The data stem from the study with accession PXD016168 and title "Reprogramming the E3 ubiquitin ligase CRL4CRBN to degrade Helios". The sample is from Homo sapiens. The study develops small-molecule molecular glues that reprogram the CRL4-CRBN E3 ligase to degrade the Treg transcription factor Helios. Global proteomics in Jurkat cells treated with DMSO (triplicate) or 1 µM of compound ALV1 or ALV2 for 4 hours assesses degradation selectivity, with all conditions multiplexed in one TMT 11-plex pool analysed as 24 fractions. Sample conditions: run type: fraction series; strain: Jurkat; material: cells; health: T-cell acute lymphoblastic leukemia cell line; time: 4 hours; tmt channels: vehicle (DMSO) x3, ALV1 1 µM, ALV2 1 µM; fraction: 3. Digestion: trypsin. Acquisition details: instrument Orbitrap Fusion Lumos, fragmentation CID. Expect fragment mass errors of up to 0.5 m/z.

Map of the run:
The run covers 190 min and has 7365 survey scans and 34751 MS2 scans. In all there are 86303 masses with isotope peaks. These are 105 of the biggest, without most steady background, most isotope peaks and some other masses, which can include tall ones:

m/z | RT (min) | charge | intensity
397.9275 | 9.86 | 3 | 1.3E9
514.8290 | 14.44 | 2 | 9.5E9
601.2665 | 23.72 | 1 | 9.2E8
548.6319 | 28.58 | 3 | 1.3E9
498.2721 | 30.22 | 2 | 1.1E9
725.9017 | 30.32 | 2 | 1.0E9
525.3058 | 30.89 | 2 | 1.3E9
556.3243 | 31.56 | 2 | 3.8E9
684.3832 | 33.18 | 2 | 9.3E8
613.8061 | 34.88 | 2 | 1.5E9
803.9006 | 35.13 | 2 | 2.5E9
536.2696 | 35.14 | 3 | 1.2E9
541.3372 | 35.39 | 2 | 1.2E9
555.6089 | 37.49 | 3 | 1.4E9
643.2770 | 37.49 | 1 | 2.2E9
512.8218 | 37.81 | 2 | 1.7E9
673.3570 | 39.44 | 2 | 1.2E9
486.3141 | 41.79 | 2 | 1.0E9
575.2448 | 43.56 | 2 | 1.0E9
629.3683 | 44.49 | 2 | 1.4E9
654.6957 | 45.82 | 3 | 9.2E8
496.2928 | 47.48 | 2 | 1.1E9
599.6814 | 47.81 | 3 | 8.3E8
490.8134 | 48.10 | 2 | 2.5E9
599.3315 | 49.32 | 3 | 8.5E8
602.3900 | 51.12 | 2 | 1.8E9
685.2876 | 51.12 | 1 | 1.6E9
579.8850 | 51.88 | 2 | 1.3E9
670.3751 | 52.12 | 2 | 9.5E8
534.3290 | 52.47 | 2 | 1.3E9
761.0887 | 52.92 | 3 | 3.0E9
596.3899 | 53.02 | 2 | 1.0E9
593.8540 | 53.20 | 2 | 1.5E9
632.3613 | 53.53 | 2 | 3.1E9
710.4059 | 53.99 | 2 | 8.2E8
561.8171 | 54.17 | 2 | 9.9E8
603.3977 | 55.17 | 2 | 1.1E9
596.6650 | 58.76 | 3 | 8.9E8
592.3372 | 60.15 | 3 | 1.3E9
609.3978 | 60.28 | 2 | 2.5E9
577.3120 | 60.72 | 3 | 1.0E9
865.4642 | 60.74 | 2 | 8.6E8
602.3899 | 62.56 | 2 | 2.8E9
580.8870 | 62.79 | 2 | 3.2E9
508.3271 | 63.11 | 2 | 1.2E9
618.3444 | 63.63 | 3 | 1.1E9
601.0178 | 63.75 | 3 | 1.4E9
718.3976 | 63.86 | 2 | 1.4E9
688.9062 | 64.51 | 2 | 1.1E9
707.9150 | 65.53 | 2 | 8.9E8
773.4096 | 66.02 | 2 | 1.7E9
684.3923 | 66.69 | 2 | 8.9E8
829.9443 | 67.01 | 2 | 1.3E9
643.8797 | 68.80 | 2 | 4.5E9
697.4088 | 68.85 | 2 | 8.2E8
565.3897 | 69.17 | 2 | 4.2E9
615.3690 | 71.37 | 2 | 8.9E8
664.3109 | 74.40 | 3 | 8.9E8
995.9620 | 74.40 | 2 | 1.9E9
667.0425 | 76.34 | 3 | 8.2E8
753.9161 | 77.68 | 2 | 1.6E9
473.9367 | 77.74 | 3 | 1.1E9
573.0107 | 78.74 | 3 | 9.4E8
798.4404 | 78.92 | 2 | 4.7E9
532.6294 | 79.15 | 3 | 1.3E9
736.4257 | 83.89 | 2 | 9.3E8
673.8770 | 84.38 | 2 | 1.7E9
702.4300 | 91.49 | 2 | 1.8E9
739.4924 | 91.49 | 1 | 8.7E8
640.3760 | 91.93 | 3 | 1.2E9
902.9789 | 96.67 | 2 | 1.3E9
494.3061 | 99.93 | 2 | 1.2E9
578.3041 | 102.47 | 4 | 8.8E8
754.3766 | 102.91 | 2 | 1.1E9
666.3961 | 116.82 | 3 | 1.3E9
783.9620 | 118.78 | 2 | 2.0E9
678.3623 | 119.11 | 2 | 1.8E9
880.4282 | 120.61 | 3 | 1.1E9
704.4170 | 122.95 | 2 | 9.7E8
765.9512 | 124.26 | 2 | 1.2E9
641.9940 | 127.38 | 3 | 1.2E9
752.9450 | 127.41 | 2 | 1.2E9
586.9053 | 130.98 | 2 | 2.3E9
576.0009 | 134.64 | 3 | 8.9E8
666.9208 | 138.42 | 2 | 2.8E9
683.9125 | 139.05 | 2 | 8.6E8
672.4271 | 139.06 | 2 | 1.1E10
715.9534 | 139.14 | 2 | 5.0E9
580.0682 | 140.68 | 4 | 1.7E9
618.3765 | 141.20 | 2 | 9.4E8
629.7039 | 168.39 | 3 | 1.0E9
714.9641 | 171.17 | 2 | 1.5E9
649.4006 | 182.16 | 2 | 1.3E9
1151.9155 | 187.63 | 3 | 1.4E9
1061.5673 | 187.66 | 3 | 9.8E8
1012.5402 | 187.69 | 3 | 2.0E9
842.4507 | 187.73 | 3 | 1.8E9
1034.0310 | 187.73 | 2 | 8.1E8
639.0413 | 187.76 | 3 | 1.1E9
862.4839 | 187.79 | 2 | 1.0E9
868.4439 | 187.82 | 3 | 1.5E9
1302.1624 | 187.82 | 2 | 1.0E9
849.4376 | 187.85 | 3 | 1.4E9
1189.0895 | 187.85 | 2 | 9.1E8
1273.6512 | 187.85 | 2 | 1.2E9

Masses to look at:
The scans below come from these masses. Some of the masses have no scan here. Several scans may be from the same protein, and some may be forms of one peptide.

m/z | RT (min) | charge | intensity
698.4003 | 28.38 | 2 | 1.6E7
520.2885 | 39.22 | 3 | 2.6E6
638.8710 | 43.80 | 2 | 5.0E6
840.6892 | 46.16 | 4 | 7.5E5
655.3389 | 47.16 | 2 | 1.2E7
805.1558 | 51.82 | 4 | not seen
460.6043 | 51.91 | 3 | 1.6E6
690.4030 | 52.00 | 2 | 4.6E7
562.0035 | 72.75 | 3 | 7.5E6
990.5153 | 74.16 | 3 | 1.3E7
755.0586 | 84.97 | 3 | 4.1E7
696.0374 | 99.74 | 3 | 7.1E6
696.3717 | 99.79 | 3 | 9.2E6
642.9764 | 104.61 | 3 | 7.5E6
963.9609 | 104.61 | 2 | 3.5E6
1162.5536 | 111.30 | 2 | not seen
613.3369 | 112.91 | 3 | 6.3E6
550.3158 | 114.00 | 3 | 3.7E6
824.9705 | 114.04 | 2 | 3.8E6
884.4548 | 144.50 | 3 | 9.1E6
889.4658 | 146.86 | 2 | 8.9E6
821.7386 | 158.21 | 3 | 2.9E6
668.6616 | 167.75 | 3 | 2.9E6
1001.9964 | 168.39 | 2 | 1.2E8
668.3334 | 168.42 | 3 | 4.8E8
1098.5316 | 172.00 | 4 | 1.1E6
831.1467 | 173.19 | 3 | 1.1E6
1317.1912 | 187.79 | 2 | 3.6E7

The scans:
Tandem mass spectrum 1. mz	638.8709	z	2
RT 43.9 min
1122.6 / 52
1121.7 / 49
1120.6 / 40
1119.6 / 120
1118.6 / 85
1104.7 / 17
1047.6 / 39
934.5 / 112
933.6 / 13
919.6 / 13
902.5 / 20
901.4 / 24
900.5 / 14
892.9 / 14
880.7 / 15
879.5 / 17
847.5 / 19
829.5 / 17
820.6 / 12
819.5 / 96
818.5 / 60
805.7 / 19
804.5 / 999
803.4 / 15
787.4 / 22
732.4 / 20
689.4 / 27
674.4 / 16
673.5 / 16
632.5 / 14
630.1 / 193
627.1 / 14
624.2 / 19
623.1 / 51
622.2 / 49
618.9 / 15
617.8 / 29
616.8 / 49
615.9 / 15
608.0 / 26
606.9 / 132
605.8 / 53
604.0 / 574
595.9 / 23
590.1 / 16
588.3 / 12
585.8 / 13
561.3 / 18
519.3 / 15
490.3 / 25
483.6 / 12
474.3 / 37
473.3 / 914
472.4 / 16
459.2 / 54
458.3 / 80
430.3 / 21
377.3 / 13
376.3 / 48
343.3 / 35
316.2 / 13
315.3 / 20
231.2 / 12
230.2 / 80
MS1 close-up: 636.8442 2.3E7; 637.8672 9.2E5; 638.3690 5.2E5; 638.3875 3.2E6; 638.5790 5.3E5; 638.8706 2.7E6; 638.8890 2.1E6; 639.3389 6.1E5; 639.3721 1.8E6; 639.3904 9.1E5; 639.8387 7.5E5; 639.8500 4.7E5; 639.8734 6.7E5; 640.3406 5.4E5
Match: [TMT6plex]-ISMQDPK[TMT6plex] (0.99)
Assigned peaks: 376.3: y_1 | 473.3: y_2 | 934.5: y_6 | 343.3: b_1 | 430.3: b_2 | 689.4: b_4 | 804.5: b_5 | 901.4: b_6 | 787.4: b_5-NH3 | 315.3: a_1 | 630.1: precursor-H2O²⁺ | 377.3: y_1+i | 474.3: y_2+i

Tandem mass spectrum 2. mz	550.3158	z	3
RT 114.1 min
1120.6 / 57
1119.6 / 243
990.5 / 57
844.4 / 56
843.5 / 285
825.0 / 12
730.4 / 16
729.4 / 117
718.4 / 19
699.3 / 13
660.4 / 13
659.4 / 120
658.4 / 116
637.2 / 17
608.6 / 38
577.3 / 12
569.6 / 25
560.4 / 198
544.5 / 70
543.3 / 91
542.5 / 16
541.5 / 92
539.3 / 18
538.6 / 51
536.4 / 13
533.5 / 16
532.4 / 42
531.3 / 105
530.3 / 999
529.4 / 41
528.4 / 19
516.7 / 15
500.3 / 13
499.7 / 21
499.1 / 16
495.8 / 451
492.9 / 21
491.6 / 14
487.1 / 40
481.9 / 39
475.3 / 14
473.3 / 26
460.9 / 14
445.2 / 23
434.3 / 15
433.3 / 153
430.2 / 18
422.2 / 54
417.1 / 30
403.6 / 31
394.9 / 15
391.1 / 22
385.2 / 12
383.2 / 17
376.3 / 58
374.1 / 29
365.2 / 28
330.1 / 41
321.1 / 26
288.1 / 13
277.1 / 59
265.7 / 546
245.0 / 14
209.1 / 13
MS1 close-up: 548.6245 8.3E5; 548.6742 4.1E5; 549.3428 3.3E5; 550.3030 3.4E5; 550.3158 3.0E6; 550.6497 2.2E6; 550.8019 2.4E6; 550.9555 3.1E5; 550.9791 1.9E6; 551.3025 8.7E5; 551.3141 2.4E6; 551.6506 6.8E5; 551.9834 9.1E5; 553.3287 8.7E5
Match: [TMT6plex]-SLLDANFEPGK[TMT6plex] (0.99)
Assigned peaks: 376.3: y_1 | 433.3: y_2 | 530.3: y_3 | 265.7: y_3²⁺ | 659.4: y_4 | 403.6: y_5²⁺ | 543.3: b_3 | 658.4: b_4 | 729.4: b_5 | 365.2: b_5²⁺ | 843.5: b_6 | 422.2: b_6²⁺ | 990.5: b_7 | 495.8: b_7²⁺ | 1119.6: b_8 | 560.4: b_8²⁺ | 434.3: y_2+i | 531.3: y_3+i | 660.4: y_4+i | 730.4: b_5+i | 844.4: b_6+i | 1120.6: b_8+i

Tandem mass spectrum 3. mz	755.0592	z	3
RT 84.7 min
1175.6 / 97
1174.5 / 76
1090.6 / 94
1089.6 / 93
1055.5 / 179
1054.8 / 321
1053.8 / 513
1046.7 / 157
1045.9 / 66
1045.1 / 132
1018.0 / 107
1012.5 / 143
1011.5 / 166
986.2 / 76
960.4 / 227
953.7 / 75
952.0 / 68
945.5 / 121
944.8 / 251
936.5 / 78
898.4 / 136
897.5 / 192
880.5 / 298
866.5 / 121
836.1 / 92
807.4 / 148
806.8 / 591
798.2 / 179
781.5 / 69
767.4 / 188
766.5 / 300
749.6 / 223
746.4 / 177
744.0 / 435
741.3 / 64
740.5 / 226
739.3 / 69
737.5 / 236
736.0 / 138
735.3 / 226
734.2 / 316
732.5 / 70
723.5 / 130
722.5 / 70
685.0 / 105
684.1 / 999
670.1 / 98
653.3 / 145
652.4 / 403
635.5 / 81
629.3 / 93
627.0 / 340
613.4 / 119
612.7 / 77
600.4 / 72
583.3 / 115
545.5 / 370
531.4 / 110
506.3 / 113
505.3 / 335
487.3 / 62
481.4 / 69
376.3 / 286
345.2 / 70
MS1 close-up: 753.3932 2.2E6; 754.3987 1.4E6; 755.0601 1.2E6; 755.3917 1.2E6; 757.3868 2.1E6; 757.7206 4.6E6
Match: [TMT6plex]-DRVPTYQYNMNFEK[TMT6plex] (0.99)
Assigned peaks: 376.3: y_1 | 505.3: y_2 | 652.4: y_3 | 766.5: y_4 | 897.5: y_5 | 1011.5: y_6 | 1174.5: y_7 | 345.2: b_1 | 600.4: b_3 | 481.4: b_6²⁺ | 1089.6: b_7 | 545.5: b_7²⁺ | 627.0: b_8²⁺ | 684.1: b_9²⁺ | 749.6: b_10²⁺ | 806.8: b_11²⁺ | 487.3: y_2-H2O | 583.3: b_3-NH3 | 781.5: b_5-NH3 | 740.5: b_10-H2O²⁺ | 506.3: y_2+i | 653.3: y_3+i | 767.4: y_4+i | 898.4: y_5+i

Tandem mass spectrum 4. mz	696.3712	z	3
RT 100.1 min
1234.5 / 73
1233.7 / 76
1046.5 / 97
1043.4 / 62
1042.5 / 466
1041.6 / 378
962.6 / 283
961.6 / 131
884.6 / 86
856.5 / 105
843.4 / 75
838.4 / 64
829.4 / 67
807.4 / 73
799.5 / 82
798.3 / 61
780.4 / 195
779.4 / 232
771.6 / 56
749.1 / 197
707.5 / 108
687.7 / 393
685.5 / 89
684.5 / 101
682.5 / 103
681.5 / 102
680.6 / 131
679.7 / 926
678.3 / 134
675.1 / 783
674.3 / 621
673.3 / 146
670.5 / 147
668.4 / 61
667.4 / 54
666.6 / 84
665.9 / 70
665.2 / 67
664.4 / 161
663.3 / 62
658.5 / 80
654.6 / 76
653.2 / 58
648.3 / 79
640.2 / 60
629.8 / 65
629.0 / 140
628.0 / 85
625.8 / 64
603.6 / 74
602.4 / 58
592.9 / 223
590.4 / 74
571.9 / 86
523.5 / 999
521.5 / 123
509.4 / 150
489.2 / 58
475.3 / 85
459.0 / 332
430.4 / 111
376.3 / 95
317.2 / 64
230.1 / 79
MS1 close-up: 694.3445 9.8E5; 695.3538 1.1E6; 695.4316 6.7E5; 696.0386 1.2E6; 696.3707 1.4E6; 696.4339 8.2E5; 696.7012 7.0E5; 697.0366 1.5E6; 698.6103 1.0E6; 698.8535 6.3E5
Match: [TMT6plex]-LYAAMHEPDGVAGVSAIR with an M+1 precursor (0.99)
Assigned peaks: 602.4: y_6 | 673.3: y_7 | 829.4: y_9 | 1041.6: y_11 | 521.5: y_11²⁺ | 654.6: y_13²⁺ | 648.3: b_4 | 779.4: b_5 | 459.0: b_6²⁺ | 523.5: b_7²⁺ | 571.9: b_8²⁺ | 707.5: b_11²⁺ | 771.6: b_13²⁺

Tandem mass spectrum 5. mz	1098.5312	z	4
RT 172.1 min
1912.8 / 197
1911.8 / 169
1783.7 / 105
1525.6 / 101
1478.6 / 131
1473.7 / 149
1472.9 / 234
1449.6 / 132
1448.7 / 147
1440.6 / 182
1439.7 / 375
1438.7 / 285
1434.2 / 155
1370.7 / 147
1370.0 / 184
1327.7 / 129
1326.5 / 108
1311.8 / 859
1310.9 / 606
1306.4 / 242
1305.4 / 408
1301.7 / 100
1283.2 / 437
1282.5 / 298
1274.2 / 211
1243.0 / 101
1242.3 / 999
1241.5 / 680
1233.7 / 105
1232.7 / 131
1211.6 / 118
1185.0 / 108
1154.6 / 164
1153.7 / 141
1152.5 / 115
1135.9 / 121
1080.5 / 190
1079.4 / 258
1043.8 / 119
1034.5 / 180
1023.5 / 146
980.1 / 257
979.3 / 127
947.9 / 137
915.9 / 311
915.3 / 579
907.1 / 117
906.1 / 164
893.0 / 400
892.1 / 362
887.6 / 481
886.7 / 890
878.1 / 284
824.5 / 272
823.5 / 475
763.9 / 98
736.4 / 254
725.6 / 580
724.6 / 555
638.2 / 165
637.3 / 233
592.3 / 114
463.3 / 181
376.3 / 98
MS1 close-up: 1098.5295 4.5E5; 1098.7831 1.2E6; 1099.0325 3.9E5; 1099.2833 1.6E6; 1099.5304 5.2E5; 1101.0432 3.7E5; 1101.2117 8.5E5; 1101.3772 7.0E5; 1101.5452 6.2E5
Match: [TMT6plex]-M[Oxidation]LFSPEEMDLSQEQPLDAQQGPPEPAQESLSGSESK[TMT6plex] (0.85); alternatively [TMT6plex]-MLFSPEEM[Oxidation]DLSQEQPLDAQQGPPEPAQESLSGSESK[TMT6plex] (0.15)
The site of the modification is ambiguous.
Assigned peaks (best match): 376.3: y_1 | 463.3: y_2 | 592.3: y_3 | 736.4: y_5 | 823.5: y_6 | 1023.5: y_8 | 1152.5: y_9 | 1448.7: y_12 | 886.7: y_15²⁺ | 915.3: y_16²⁺ | 979.3: y_17²⁺ | 1241.5: y_22²⁺ | 1305.4: y_23²⁺ | 1370.0: y_24²⁺ | 637.3: b_3 | 1079.4: b_7 | 1438.7: b_10 | 892.1: b_13²⁺ | 1282.5: b_20²⁺ | 1310.9: b_21²⁺ | 1301.7: b_21-H2O²⁺ | 1034.5: y_18-NH3²⁺ or y_18-H2O²⁺ | 824.5: y_6+i | 1080.5: b_7+i | 1449.6: y_12+i

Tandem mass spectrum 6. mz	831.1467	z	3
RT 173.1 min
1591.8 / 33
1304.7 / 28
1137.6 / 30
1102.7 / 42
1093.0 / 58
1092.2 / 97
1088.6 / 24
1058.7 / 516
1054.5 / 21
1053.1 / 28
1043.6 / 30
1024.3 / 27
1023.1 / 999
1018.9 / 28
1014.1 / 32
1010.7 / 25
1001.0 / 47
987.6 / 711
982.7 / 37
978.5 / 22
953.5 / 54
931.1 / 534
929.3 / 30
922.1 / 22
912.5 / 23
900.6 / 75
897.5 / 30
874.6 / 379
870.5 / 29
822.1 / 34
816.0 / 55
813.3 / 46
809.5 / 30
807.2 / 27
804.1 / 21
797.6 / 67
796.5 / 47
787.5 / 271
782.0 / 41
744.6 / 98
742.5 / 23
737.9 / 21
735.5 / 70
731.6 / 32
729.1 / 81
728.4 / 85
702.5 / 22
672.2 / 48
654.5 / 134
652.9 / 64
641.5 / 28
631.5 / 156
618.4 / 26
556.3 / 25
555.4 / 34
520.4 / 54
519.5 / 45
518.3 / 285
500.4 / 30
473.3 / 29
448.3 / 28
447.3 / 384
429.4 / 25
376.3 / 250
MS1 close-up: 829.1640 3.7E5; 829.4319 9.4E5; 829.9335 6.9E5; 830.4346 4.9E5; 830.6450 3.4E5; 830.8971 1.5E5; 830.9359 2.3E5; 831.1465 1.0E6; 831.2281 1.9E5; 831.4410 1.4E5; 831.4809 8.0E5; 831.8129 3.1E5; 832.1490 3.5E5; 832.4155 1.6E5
Match: [TMT6plex]-AVQLTQAM[Oxidation]DTSTVGVLLAAK[TMT6plex] (0.99)
Assigned peaks: 376.3: y_1 | 447.3: y_2 | 518.3: y_3 | 631.5: y_4 | 744.6: y_5 | 900.6: y_7 | 702.5: y_12²⁺ | 641.5: b_4 | 742.5: b_5 | 870.5: b_6 | 1088.6: b_8 | 1304.7: b_10 | 652.9: b_10²⁺ | 1591.8: b_13 | 796.5: b_13²⁺ | 874.6: b_15²⁺ | 931.1: b_16²⁺ | 987.6: b_17²⁺ | 1023.1: b_18²⁺ | 1058.7: b_19²⁺ | 429.4: y_2-H2O | 737.9: b_12-H2O²⁺ | 787.5: b_13-H2O²⁺ | 816.0: b_14-H2O²⁺ | 922.1: b_16-H2O²⁺ | 978.5: b_17-H2O²⁺ | 1014.1: b_18-H2O²⁺ | 448.3: y_2+i | 519.5: y_3+i

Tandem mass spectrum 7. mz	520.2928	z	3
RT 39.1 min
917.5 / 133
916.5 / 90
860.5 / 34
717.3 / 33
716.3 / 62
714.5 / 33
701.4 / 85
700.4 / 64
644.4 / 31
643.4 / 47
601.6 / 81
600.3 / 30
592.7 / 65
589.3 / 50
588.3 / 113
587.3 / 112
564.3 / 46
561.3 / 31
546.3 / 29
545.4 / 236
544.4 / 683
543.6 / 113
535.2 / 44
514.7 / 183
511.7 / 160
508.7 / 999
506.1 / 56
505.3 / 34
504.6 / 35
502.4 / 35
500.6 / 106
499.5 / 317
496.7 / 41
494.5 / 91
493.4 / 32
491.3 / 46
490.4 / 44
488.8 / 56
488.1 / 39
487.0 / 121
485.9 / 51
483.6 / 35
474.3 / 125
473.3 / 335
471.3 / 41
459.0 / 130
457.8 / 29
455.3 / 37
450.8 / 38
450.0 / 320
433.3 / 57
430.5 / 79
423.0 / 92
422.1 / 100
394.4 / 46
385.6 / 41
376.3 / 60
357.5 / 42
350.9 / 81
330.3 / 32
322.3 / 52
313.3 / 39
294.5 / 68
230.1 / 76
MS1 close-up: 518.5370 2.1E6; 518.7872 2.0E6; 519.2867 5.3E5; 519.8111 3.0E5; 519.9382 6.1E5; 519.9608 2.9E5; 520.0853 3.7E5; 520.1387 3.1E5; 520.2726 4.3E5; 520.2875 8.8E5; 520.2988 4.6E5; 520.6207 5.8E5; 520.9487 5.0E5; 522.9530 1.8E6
Match: [TMT6plex]-LDEEQQVLLSR (0.55); alternatively other (0.45)
Assigned peaks: 716.3: b_4 | 487.0: y_8²⁺ or b_6²⁺ | 587.3: b_3 or y_5 | 514.7: precursor-H2O³⁺ | 717.3: b_4+i

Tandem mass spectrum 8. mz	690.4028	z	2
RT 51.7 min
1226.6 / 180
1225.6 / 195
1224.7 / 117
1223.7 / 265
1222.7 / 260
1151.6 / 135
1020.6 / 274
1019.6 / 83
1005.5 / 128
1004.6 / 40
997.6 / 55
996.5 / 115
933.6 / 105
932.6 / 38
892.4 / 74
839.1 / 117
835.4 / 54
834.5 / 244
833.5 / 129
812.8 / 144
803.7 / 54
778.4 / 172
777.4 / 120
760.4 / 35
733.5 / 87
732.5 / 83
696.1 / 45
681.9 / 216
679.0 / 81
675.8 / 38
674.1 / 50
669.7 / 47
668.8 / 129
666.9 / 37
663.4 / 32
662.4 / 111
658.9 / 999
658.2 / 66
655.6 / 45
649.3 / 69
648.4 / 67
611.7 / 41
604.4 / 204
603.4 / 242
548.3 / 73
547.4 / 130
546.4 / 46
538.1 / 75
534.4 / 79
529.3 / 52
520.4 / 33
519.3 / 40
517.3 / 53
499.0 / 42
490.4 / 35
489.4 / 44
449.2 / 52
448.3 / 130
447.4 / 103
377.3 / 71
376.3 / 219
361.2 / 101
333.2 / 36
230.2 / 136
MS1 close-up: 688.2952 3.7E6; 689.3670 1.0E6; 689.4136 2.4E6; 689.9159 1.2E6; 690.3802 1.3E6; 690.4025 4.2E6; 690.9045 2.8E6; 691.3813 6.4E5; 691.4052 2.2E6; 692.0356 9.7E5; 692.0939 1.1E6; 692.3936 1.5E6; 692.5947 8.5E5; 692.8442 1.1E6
Match: [TMT6plex]-MSVTEGGIK[TMT6plex] (0.99)
Assigned peaks: 376.3: y_1 | 489.4: y_2 | 546.4: y_3 | 603.4: y_4 | 732.5: y_5 | 833.5: y_6 | 932.6: y_7 | 1019.6: y_8 | 361.2: b_1 | 448.3: b_2 | 547.4: b_3 | 648.4: b_4 | 777.4: b_5 | 834.5: b_6 | 1004.6: b_8 | 529.3: b_3-H2O | 760.4: b_5-NH3 | 333.2: a_1 | 519.3: a_3 | 377.3: y_1+i | 449.2: b_2+i | 835.4: b_6+i

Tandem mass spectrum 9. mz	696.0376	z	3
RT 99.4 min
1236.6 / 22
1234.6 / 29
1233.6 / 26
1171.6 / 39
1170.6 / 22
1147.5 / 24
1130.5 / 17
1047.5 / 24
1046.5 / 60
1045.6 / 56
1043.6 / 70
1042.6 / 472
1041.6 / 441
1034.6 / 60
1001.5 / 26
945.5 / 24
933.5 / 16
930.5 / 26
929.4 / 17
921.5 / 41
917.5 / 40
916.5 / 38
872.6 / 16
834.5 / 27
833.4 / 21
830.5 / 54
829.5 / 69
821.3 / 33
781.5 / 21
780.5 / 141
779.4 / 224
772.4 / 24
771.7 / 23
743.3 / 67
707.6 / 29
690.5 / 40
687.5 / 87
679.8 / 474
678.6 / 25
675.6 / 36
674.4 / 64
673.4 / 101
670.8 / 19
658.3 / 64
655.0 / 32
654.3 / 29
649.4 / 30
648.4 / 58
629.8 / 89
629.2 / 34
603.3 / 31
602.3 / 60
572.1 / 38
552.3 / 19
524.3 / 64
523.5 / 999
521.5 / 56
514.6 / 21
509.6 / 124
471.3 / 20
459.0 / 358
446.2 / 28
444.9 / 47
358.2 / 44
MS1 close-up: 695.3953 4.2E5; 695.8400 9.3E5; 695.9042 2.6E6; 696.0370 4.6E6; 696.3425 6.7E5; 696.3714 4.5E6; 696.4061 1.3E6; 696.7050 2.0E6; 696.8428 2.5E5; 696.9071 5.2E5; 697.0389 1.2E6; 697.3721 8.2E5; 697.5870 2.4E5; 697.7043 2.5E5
Match: [TMT6plex]-LYAAMHEPDGVAGVSAIR (0.99)
Assigned peaks: 446.2: y_4 | 602.3: y_6 | 673.4: y_7 | 772.4: y_8 | 829.5: y_9 | 1041.6: y_11 | 1170.6: y_12 | 654.3: y_13²⁺ | 648.4: b_4 | 779.4: b_5 | 916.5: b_6 | 459.0: b_6²⁺ | 1045.6: b_7 | 523.5: b_7²⁺ | 603.3: y_6+i | 649.4: b_4+i | 780.5: b_5+i

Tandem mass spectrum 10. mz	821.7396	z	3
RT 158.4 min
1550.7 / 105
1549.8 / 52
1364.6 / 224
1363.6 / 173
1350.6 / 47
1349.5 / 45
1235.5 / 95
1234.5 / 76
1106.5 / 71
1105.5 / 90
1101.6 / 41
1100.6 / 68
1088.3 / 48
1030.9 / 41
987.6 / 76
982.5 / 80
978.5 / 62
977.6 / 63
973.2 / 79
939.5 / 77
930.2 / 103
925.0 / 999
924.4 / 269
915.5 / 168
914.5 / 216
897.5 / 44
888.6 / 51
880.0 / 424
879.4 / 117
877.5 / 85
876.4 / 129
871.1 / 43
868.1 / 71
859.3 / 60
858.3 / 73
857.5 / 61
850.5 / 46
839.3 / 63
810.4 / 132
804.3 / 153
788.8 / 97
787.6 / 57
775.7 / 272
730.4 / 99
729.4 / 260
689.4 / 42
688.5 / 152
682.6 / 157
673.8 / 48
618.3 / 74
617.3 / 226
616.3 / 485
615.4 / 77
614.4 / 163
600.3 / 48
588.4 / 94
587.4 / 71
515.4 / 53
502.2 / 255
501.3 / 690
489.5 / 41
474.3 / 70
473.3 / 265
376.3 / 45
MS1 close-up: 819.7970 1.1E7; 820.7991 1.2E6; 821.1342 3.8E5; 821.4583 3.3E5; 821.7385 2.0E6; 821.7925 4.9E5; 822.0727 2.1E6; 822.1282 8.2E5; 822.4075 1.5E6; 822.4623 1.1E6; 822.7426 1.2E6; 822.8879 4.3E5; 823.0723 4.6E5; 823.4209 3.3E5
Match: [TMT6plex]-DVAVDFTQEEWGQLDPTQR (0.99)
Assigned peaks: 501.3: y_4 | 616.3: y_5 | 857.5: y_7 | 914.5: y_8 | 1100.6: y_9 | 515.4: b_3 | 614.4: b_4 | 876.4: b_6 | 977.6: b_7 | 1105.5: b_8 | 1234.5: b_9 | 1363.6: b_10 | 682.6: b_10²⁺ | 1549.8: b_11 | 775.7: b_11²⁺ | 804.3: b_12²⁺ | 924.4: b_14²⁺ | 839.3: y_7-H2O | 897.5: y_8-NH3 | 729.4: y_6 or b_5 | 502.2: y_4+i | 617.3: y_5+i | 877.5: b_6+i | 1101.6: y_9+i | 1106.5: b_8+i

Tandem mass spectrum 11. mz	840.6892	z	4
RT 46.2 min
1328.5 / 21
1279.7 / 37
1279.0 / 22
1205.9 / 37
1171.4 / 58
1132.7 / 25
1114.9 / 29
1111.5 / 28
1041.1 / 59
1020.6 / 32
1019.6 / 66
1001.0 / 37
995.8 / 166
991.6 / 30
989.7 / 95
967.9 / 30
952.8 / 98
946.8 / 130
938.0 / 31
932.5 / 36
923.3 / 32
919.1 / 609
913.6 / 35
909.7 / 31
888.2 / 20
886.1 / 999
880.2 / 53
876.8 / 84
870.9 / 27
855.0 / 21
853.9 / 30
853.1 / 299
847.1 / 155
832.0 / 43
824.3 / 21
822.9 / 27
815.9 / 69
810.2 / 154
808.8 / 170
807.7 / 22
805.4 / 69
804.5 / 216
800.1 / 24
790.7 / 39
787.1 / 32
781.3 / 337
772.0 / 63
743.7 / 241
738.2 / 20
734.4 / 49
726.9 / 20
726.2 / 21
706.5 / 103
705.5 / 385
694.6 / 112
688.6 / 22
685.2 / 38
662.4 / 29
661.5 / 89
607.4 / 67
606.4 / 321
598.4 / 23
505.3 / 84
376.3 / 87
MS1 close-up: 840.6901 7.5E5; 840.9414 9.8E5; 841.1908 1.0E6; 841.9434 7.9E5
Match: [TMT6plex]-MPSHQGAEQQQQQHHVFISQVVTEK[TMT6plex] (0.99)
Assigned peaks: 376.3: y_1 | 505.3: y_2 | 606.4: y_3 | 705.5: y_4 | 804.5: y_5 | 932.5: y_6 | 1019.6: y_7 | 1132.7: y_8 | 1279.7: y_9 | 598.4: b_9²⁺ | 991.6: b_15²⁺ | 661.5: b_15³⁺ | 1041.1: b_16²⁺ | 694.6: b_16³⁺ | 743.7: b_17³⁺ | 810.2: b_19³⁺ | 853.1: b_20³⁺ | 886.1: b_21³⁺ | 919.1: b_22³⁺ | 952.8: b_23³⁺ | 995.8: b_24³⁺ | 781.3: b_18³⁺ or b_12-H2O²⁺ | 607.4: y_3+i | 706.5: y_4+i | 805.4: y_5+i | 1020.6: y_7+i

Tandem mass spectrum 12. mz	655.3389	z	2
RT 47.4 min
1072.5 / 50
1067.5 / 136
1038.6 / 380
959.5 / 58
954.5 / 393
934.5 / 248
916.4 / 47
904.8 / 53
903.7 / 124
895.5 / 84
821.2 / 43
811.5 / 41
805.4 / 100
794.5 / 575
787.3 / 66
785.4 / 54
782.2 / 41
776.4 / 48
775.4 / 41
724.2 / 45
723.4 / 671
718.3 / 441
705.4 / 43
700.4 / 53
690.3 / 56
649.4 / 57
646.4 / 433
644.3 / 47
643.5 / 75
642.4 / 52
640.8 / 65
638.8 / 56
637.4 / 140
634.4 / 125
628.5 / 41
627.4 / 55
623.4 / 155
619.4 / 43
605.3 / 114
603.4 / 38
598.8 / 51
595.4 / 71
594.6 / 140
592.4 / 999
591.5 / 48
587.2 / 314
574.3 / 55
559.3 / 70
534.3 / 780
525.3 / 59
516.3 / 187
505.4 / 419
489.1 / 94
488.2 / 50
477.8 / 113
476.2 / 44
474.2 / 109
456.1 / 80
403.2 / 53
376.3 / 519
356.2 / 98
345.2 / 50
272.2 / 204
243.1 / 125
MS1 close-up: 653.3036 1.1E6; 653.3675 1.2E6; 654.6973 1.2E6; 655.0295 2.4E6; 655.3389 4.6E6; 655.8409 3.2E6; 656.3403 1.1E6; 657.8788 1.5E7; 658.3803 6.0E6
Match: IELC[Carbamidomethyl]AMSEK[TMT6plex] (0.99)
Assigned peaks: 376.3: y_1 | 505.4: y_2 | 592.4: y_3 | 723.4: y_4 | 794.5: y_5 | 954.5: y_6 | 477.8: y_6²⁺ | 1067.5: y_7 | 534.3: y_7²⁺ | 598.8: y_8²⁺ | 243.1: b_2 | 356.2: b_3 | 516.3: b_4 | 587.2: b_5 | 718.3: b_6 | 805.4: b_7 | 934.5: b_8 | 574.3: y_3-H2O | 705.4: y_4-H2O | 776.4: y_5-H2O | 700.4: b_6-H2O | 787.3: b_7-H2O | 916.4: b_8-H2O | 559.3: a_5 | 646.4: precursor-H2O²⁺ | 724.2: y_4+i

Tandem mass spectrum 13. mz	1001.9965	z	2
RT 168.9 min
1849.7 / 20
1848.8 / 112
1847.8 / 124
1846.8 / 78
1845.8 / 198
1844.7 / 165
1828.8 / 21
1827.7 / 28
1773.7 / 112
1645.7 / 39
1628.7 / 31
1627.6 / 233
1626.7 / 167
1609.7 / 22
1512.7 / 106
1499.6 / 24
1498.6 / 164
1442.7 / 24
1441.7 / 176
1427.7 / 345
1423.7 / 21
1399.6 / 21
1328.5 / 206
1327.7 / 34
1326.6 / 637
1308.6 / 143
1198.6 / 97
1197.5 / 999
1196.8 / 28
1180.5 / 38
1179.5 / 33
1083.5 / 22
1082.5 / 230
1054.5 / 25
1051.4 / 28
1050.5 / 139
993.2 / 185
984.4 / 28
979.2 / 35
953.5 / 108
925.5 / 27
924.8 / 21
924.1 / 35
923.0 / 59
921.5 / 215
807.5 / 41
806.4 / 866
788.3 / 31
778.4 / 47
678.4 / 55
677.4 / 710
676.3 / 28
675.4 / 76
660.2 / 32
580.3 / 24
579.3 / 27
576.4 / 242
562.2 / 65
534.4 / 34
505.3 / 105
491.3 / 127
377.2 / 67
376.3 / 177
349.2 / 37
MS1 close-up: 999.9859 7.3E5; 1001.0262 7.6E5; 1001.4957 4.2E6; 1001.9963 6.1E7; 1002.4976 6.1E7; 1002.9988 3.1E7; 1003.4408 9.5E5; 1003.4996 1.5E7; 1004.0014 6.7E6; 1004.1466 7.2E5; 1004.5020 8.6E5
Match: [TMT6plex]-FNADEFEDMVAEK[TMT6plex] (0.99)
Assigned peaks: 376.3: y_1 | 505.3: y_2 | 576.4: y_3 | 675.4: y_4 | 921.5: y_6 | 1050.5: y_7 | 1326.6: y_9 | 1441.7: y_10 | 1512.7: y_11 | 1626.7: y_12 | 377.2: b_1 | 491.3: b_2 | 562.2: b_3 | 677.4: b_4 | 953.5: b_6 | 1082.5: b_7 | 1328.5: b_9 | 1427.7: b_10 | 1498.6: b_11 | 1627.6: b_12 | 1308.6: y_9-H2O | 1423.7: y_10-H2O | 660.2: b_4-NH3 | 788.3: b_5-H2O | 349.2: a_1 | 534.4: a_3 | 778.4: a_5 | 925.5: a_6 | 1054.5: a_7 | 1399.6: a_10 | 806.4: y_5 or b_5 | 1197.5: y_8 or b_8 | 993.2: precursor-H2O²⁺ | 676.3: y_4+i | 678.4: b_4+i | 1051.4: y_7+i | 1083.5: b_7+i | 1327.7: y_9+i | 1442.7: y_10+i | 1499.6: b_11+i | 1628.7: b_12+i

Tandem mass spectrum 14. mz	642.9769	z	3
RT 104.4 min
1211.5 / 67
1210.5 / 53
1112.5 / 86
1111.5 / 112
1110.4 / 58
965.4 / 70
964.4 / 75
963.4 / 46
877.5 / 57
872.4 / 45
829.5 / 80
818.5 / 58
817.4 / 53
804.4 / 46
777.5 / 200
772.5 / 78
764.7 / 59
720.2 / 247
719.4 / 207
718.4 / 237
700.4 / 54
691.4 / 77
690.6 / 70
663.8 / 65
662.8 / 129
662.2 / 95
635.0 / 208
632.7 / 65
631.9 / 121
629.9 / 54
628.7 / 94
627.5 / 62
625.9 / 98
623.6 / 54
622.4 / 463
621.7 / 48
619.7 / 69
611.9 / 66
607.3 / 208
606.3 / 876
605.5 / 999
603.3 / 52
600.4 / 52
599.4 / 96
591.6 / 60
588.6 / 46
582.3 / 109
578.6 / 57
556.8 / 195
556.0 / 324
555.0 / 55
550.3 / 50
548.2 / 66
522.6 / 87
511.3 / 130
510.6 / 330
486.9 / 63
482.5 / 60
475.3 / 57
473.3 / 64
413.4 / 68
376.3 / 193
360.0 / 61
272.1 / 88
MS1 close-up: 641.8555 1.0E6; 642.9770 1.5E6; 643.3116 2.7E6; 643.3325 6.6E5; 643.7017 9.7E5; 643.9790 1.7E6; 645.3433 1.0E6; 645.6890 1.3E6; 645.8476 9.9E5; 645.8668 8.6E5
Match: [TMT6plex]-ISDEEC[Carbamidomethyl]FVLGM[Oxidation]EPR (0.99)
Assigned peaks: 272.1: y_2 | 548.2: y_4 | 718.4: y_6 | 817.4: y_7 | 964.4: y_8 | 627.5: y_10²⁺ | 963.4: b_6 | 1110.4: b_7 | 556.0: b_7²⁺ | 662.2: b_9²⁺ | 690.6: b_10²⁺ | 700.4: y_6-H2O | 605.5: b_8²⁺ or y_5

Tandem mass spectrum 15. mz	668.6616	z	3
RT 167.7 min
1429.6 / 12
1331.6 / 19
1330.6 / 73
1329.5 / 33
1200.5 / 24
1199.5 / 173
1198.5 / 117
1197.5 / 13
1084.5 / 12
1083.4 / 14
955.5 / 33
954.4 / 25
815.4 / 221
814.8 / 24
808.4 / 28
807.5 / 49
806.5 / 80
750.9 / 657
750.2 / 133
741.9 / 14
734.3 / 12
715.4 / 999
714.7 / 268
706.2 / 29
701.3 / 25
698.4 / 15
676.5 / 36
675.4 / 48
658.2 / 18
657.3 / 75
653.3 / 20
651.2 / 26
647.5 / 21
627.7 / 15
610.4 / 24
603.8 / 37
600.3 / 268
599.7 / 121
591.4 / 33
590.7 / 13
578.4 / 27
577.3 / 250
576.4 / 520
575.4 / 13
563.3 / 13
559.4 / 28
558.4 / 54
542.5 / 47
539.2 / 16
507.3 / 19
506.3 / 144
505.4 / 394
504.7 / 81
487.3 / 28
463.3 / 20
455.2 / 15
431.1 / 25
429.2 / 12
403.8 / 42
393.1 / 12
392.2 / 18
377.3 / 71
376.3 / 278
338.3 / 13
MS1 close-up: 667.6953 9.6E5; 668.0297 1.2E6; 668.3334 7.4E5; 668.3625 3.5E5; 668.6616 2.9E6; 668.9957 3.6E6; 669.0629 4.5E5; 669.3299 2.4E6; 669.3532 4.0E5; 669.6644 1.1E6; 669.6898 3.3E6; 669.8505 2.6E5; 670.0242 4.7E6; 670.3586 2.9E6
Against scan 13, the neutral mass is about 0.98 Da heavier. The peaks in common include scan 13's b_1, y_1, y_2, y_3 and y_4.
Match: [TMT6plex]-FN[Deamidated]ADEFEDMVAEK[TMT6plex] (0.95)
Assigned peaks: 376.3: y_1 | 505.4: y_2 | 576.4: y_3 | 675.4: y_4 | 806.5: y_5 | 403.8: y_5²⁺ | 377.3: b_1 | 563.3: b_3 | 954.4: b_6 | 542.5: b_7²⁺ | 1198.5: b_8 | 1329.5: b_9 | 714.7: b_10²⁺ | 750.2: b_11²⁺ | 487.3: y_2-H2O | 558.4: y_3-H2O | 599.7: y_8²⁺ or b_8²⁺ | 506.3: y_2+i | 577.3: y_3+i

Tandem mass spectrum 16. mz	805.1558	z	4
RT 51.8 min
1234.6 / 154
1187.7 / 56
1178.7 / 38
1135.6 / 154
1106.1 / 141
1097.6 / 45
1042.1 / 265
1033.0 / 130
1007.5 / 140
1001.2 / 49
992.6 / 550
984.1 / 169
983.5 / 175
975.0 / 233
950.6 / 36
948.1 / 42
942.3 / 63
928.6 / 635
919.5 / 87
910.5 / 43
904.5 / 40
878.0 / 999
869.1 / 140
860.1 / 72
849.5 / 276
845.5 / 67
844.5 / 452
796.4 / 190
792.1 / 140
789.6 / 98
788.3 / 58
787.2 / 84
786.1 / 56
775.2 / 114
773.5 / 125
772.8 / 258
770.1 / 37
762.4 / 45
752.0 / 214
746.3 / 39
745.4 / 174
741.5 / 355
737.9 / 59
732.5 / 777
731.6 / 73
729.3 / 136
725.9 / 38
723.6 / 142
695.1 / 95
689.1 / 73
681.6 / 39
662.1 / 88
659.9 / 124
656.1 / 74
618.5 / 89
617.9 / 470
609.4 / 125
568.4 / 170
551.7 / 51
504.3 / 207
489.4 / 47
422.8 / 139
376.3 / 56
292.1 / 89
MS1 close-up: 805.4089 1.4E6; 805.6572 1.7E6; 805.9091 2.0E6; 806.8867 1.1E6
Match: [TMT6plex]-QATTNVYQVQTGSEYTDTSNHSSLK[TMT6plex] (0.99)
Assigned peaks: 376.3: y_1 | 489.4: y_2 | 551.7: y_8²⁺ | 609.4: y_9²⁺ | 659.9: y_10²⁺ | 741.5: y_11²⁺ | 849.5: y_13²⁺ | 878.0: y_14²⁺ | 928.6: y_15²⁺ | 992.6: y_16²⁺ | 662.1: y_16³⁺ | 1042.1: y_17²⁺ | 695.1: y_17³⁺ | 1106.1: y_18²⁺ | 1187.7: y_19²⁺ | 792.1: y_19³⁺ | 745.4: b_5 | 844.5: b_6 | 422.8: b_6²⁺ | 1007.5: b_7 | 504.3: b_7²⁺ | 1135.6: b_8 | 568.4: b_8²⁺ | 1234.6: b_9 | 617.9: b_9²⁺ | 732.5: b_11²⁺ | 950.6: b_15²⁺ | 1001.2: b_16²⁺ | 919.5: y_15-H2O²⁺ | 1033.0: y_17-H2O²⁺ | 1178.7: y_19-H2O²⁺ | 752.0: b_12-H2O²⁺ | 869.1: b_14²⁺ or y_14-H2O²⁺ | 983.5: y_7-H2O or y_16-H2O²⁺ | 746.3: b_5+i | 845.5: b_6+i

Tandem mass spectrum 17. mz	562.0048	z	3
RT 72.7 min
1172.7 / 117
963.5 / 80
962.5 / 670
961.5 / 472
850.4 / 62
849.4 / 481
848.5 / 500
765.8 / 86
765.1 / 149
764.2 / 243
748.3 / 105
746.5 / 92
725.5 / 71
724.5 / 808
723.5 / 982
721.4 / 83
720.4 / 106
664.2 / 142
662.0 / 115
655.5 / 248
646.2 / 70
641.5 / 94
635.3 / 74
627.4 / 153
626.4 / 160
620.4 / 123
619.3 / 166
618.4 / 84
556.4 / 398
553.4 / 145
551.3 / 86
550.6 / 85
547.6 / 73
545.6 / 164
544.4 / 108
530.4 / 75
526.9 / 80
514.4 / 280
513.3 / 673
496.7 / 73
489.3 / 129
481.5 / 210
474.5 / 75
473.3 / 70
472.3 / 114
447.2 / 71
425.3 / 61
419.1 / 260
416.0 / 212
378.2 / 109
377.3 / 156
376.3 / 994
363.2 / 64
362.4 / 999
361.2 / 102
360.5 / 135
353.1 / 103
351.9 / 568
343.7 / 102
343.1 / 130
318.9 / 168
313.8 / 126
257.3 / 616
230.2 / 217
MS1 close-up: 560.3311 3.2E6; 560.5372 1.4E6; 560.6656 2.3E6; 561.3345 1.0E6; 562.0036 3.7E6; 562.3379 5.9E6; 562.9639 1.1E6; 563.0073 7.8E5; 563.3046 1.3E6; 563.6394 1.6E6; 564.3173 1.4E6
Match: [TMT6plex]-QNFTQLPLHK[TMT6plex] (0.99)
Assigned peaks: 376.3: y_1 | 513.3: y_2 | 257.3: y_2²⁺ | 626.4: y_3 | 313.8: y_3²⁺ | 723.5: y_4 | 362.4: y_4²⁺ | 419.1: y_5²⁺ | 664.2: y_9²⁺ | 619.3: b_3 | 720.4: b_4 | 848.5: b_5 | 961.5: b_6 | 481.5: b_6²⁺ | 416.0: b_5-H2O²⁺ | 472.3: b_2 or b_6-H2O²⁺ | 377.3: y_1+i | 514.4: y_2+i

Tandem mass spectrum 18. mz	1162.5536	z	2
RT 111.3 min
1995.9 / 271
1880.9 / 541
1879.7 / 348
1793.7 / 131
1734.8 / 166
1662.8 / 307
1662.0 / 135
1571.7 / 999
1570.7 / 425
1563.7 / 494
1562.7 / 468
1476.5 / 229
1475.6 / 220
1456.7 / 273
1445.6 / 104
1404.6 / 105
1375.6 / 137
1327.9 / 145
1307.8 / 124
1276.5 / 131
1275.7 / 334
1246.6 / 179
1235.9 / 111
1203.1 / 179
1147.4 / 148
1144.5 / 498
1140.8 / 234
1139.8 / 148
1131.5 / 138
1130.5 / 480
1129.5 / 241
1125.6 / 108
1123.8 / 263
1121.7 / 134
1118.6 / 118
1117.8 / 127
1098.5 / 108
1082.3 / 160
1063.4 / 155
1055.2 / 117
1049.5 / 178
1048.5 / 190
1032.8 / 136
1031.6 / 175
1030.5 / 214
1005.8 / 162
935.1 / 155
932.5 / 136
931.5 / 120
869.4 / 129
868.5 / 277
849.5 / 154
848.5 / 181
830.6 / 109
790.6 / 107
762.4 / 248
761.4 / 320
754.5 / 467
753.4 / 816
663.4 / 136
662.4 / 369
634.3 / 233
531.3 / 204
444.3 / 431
Match: [TMT6plex]-VDSMVSTVDYEDYQSVTR with an M+1 precursor (0.75); alternatively [TMT6plex]-VDSMVSTVDYEDYQ[Deamidated]SVTR (0.15)
A deamidated peptide is hard to tell from a heavier isotope of the unmodified one.
Assigned peaks (best match): 753.4: y_6 | 868.5: y_7 | 1275.7: y_10 | 1475.6: y_12 | 1562.7: y_13 | 1662.0: y_14 | 1879.7: y_16 | 444.3: b_2 | 531.3: b_3 | 662.4: b_4 | 761.4: b_5 | 848.5: b_6 | 1048.5: b_8 | 1570.7: b_12 | 830.6: b_6-H2O | 931.5: b_7-H2O | 1030.5: b_8-H2O | 634.3: a_4 | 663.4: b_4+i | 754.5: y_6+i | 869.4: y_7+i | 1031.6: b_8-H2O+i | 1476.5: y_12+i | 1563.7: y_13+i

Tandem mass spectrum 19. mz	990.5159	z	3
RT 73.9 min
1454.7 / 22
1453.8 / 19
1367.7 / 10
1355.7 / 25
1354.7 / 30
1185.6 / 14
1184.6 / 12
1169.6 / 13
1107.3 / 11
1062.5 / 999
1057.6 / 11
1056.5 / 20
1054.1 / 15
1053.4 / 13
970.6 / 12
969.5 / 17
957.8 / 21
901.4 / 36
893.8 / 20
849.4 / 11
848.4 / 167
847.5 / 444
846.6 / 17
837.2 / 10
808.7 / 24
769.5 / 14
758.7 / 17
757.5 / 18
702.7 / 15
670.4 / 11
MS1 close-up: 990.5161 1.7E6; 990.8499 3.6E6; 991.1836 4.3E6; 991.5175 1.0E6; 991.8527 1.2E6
Match: [TMT6plex]-DSTGAADPPQPHIVGIQSPDQQAALAR (0.90)
Assigned peaks: 1056.5: y_10 | 1354.7: y_13 | 1453.8: y_14 | 901.4: y_17²⁺ | 1062.5: y_20²⁺ | 847.5: b_7 | 808.7: b_14²⁺ | 957.8: b_17²⁺ | 848.4: b_7+i | 1057.6: y_10+i | 1355.7: y_13+i

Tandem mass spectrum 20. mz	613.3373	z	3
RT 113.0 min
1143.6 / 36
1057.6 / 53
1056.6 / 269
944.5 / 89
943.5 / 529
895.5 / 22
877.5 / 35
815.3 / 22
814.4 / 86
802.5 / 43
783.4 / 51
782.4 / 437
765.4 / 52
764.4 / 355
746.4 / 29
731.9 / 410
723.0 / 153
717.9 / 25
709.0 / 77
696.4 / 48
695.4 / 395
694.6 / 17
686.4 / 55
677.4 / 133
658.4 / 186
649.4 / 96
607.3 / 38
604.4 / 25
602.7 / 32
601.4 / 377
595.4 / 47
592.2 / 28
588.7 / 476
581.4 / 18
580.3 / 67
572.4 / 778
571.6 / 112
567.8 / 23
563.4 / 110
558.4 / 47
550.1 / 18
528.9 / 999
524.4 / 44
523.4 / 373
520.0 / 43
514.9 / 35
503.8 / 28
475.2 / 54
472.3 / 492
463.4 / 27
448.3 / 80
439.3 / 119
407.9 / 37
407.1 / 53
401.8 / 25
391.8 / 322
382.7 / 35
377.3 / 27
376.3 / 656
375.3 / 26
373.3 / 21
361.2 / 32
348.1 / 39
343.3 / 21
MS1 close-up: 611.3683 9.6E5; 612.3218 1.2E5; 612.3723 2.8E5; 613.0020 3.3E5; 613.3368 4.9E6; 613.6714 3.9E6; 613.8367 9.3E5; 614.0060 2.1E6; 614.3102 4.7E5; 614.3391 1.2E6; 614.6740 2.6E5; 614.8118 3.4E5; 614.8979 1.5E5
Match: [TMT6plex]-LEVDQELSN[Deamidated]GFK[TMT6plex] (0.95)
Assigned peaks: 376.3: y_1 | 523.4: y_2 | 580.3: y_3 | 695.4: y_4 | 782.4: y_5 | 391.8: y_5²⁺ | 895.5: y_6 | 448.3: y_6²⁺ | 343.3: b_1 | 686.4: b_4 | 814.4: b_5 | 943.5: b_6 | 1056.6: b_7 | 528.9: b_7²⁺ | 1143.6: b_8 | 572.4: b_8²⁺ | 731.9: b_11²⁺ | 677.4: y_4-H2O | 764.4: y_5-H2O | 877.5: y_6-H2O | 439.3: y_6-H2O²⁺ | 649.4: b_10-H2O²⁺ | 723.0: b_11-H2O²⁺ | 472.3: b_2 or b_6²⁺ | 563.4: b_8-H2O²⁺ or y_3-NH3 | 658.4: b_10²⁺ or a_4 | 377.3: y_1+i | 524.4: y_2+i | 581.4: y_3+i | 696.4: y_4+i | 783.4: y_5+i | 815.3: b_5+i | 944.5: b_6+i | 1057.6: b_7+i

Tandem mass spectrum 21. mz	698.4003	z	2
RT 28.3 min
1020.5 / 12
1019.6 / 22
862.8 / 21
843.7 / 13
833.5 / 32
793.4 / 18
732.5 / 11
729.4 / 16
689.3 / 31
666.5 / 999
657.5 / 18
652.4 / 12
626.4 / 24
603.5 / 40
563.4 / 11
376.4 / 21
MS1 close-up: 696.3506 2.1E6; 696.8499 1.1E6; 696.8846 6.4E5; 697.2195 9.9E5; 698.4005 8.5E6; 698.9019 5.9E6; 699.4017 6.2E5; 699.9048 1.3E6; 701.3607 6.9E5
Compared with scan 8, this peptide measures about 16.00 Da heavier. Shared peaks include scan 8's y_1, y_4, y_6 and y_8. Shifted by that mass: scan 8's b_5 to 793.4.
Match: [TMT6plex]-M[Oxidation]SVTEGGIK[TMT6plex] (0.90)
Assigned peaks: 376.4: y_1 | 603.5: y_4 | 833.5: y_6 | 1019.6: y_8 | 793.4: b_5 | 689.3: precursor-H2O²⁺

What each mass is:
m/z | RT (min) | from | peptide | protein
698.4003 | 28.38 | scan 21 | [TMT6plex]-M[Oxidation]SVTEGGIK[TMT6plex] | POLR2A
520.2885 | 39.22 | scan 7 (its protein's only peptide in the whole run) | [TMT6plex]-LDEEQQVLLSR (uncertain) | TRIM39, if the peptide is right (rests on one peptide)
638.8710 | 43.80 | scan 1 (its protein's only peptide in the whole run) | [TMT6plex]-ISMQDPK[TMT6plex] | APTX (rests on one peptide)
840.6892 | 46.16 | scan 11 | [TMT6plex]-MPSHQGAEQQQQQHHVFISQVVTEK[TMT6plex] | SEC31A
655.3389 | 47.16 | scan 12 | IELC[Carbamidomethyl]AMSEK[TMT6plex] | SMARCAD1
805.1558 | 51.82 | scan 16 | [TMT6plex]-QATTNVYQVQTGSEYTDTSNHSSLK[TMT6plex] | GIT2
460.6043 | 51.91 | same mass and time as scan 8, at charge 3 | [TMT6plex]-MSVTEGGIK[TMT6plex] | POLR2A
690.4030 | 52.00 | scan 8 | [TMT6plex]-MSVTEGGIK[TMT6plex] | POLR2A
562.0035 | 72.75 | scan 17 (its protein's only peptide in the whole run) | [TMT6plex]-QNFTQLPLHK[TMT6plex] | DBF4 (rests on one peptide)
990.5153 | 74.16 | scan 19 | [TMT6plex]-DSTGAADPPQPHIVGIQSPDQQAALAR | ECSIT
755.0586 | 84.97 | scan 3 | [TMT6plex]-DRVPTYQYNMNFEK[TMT6plex] | CASP7
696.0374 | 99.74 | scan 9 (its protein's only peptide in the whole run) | [TMT6plex]-LYAAMHEPDGVAGVSAIR | ATR (rests on one peptide)
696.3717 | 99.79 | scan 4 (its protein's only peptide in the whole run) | [TMT6plex]-LYAAMHEPDGVAGVSAIR with an M+1 precursor | ATR (rests on one peptide)
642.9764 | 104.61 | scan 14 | [TMT6plex]-ISDEEC[Carbamidomethyl]FVLGM[Oxidation]EPR | POLR2A
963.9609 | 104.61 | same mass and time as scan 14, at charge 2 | [TMT6plex]-ISDEEC[Carbamidomethyl]FVLGM[Oxidation]EPR | POLR2A
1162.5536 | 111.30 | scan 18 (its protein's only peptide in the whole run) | [TMT6plex]-VDSMVSTVDYEDYQSVTR with an M+1 precursor (uncertain) | ATR (rests on one peptide)
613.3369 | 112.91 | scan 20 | [TMT6plex]-LEVDQELSN[Deamidated]GFK[TMT6plex] | TOR1AIP1
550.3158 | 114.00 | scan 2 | [TMT6plex]-SLLDANFEPGK[TMT6plex] | USP47
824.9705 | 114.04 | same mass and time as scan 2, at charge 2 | [TMT6plex]-SLLDANFEPGK[TMT6plex] | USP47
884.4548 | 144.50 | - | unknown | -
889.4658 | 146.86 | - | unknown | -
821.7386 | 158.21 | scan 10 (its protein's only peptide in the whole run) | [TMT6plex]-DVAVDFTQEEWGQLDPTQR | ZNF8 (rests on one peptide)
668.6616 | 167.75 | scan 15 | [TMT6plex]-FN[Deamidated]ADEFEDMVAEK[TMT6plex] | RPL10
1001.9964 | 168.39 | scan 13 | [TMT6plex]-FNADEFEDMVAEK[TMT6plex] | RPL10
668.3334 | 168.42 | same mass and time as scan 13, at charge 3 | [TMT6plex]-FNADEFEDMVAEK[TMT6plex] | RPL10
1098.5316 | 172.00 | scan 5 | [TMT6plex]-M[Oxidation]LFSPEEMDLSQEQPLDAQQGPPEPAQESLSGSESK[TMT6plex] (site uncertain) | P3H1
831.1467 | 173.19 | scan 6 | [TMT6plex]-AVQLTQAM[Oxidation]DTSTVGVLLAAK[TMT6plex] | SEC31A
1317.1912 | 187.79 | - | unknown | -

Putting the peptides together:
- Scans 4, 9 and 18: 2 peptides of Serine/threonine-protein kinase ATR (ATR, Q13535). These scans cover residues 1614-1631 and 1679-1696 of its 2644 residues.
- Scans 6 and 11: 2 peptides of Protein transport protein Sec31A (SEC31A, O94979). These scans cover residues 412-436 and 730-749 of its 1220 residues.
- Scans 8, 14 and 21: 2 peptides of DNA-directed RNA polymerase II subunit RPB1 (POLR2A, P24928). These scans cover residues 34-42 and 228-241 of its 1970 residues.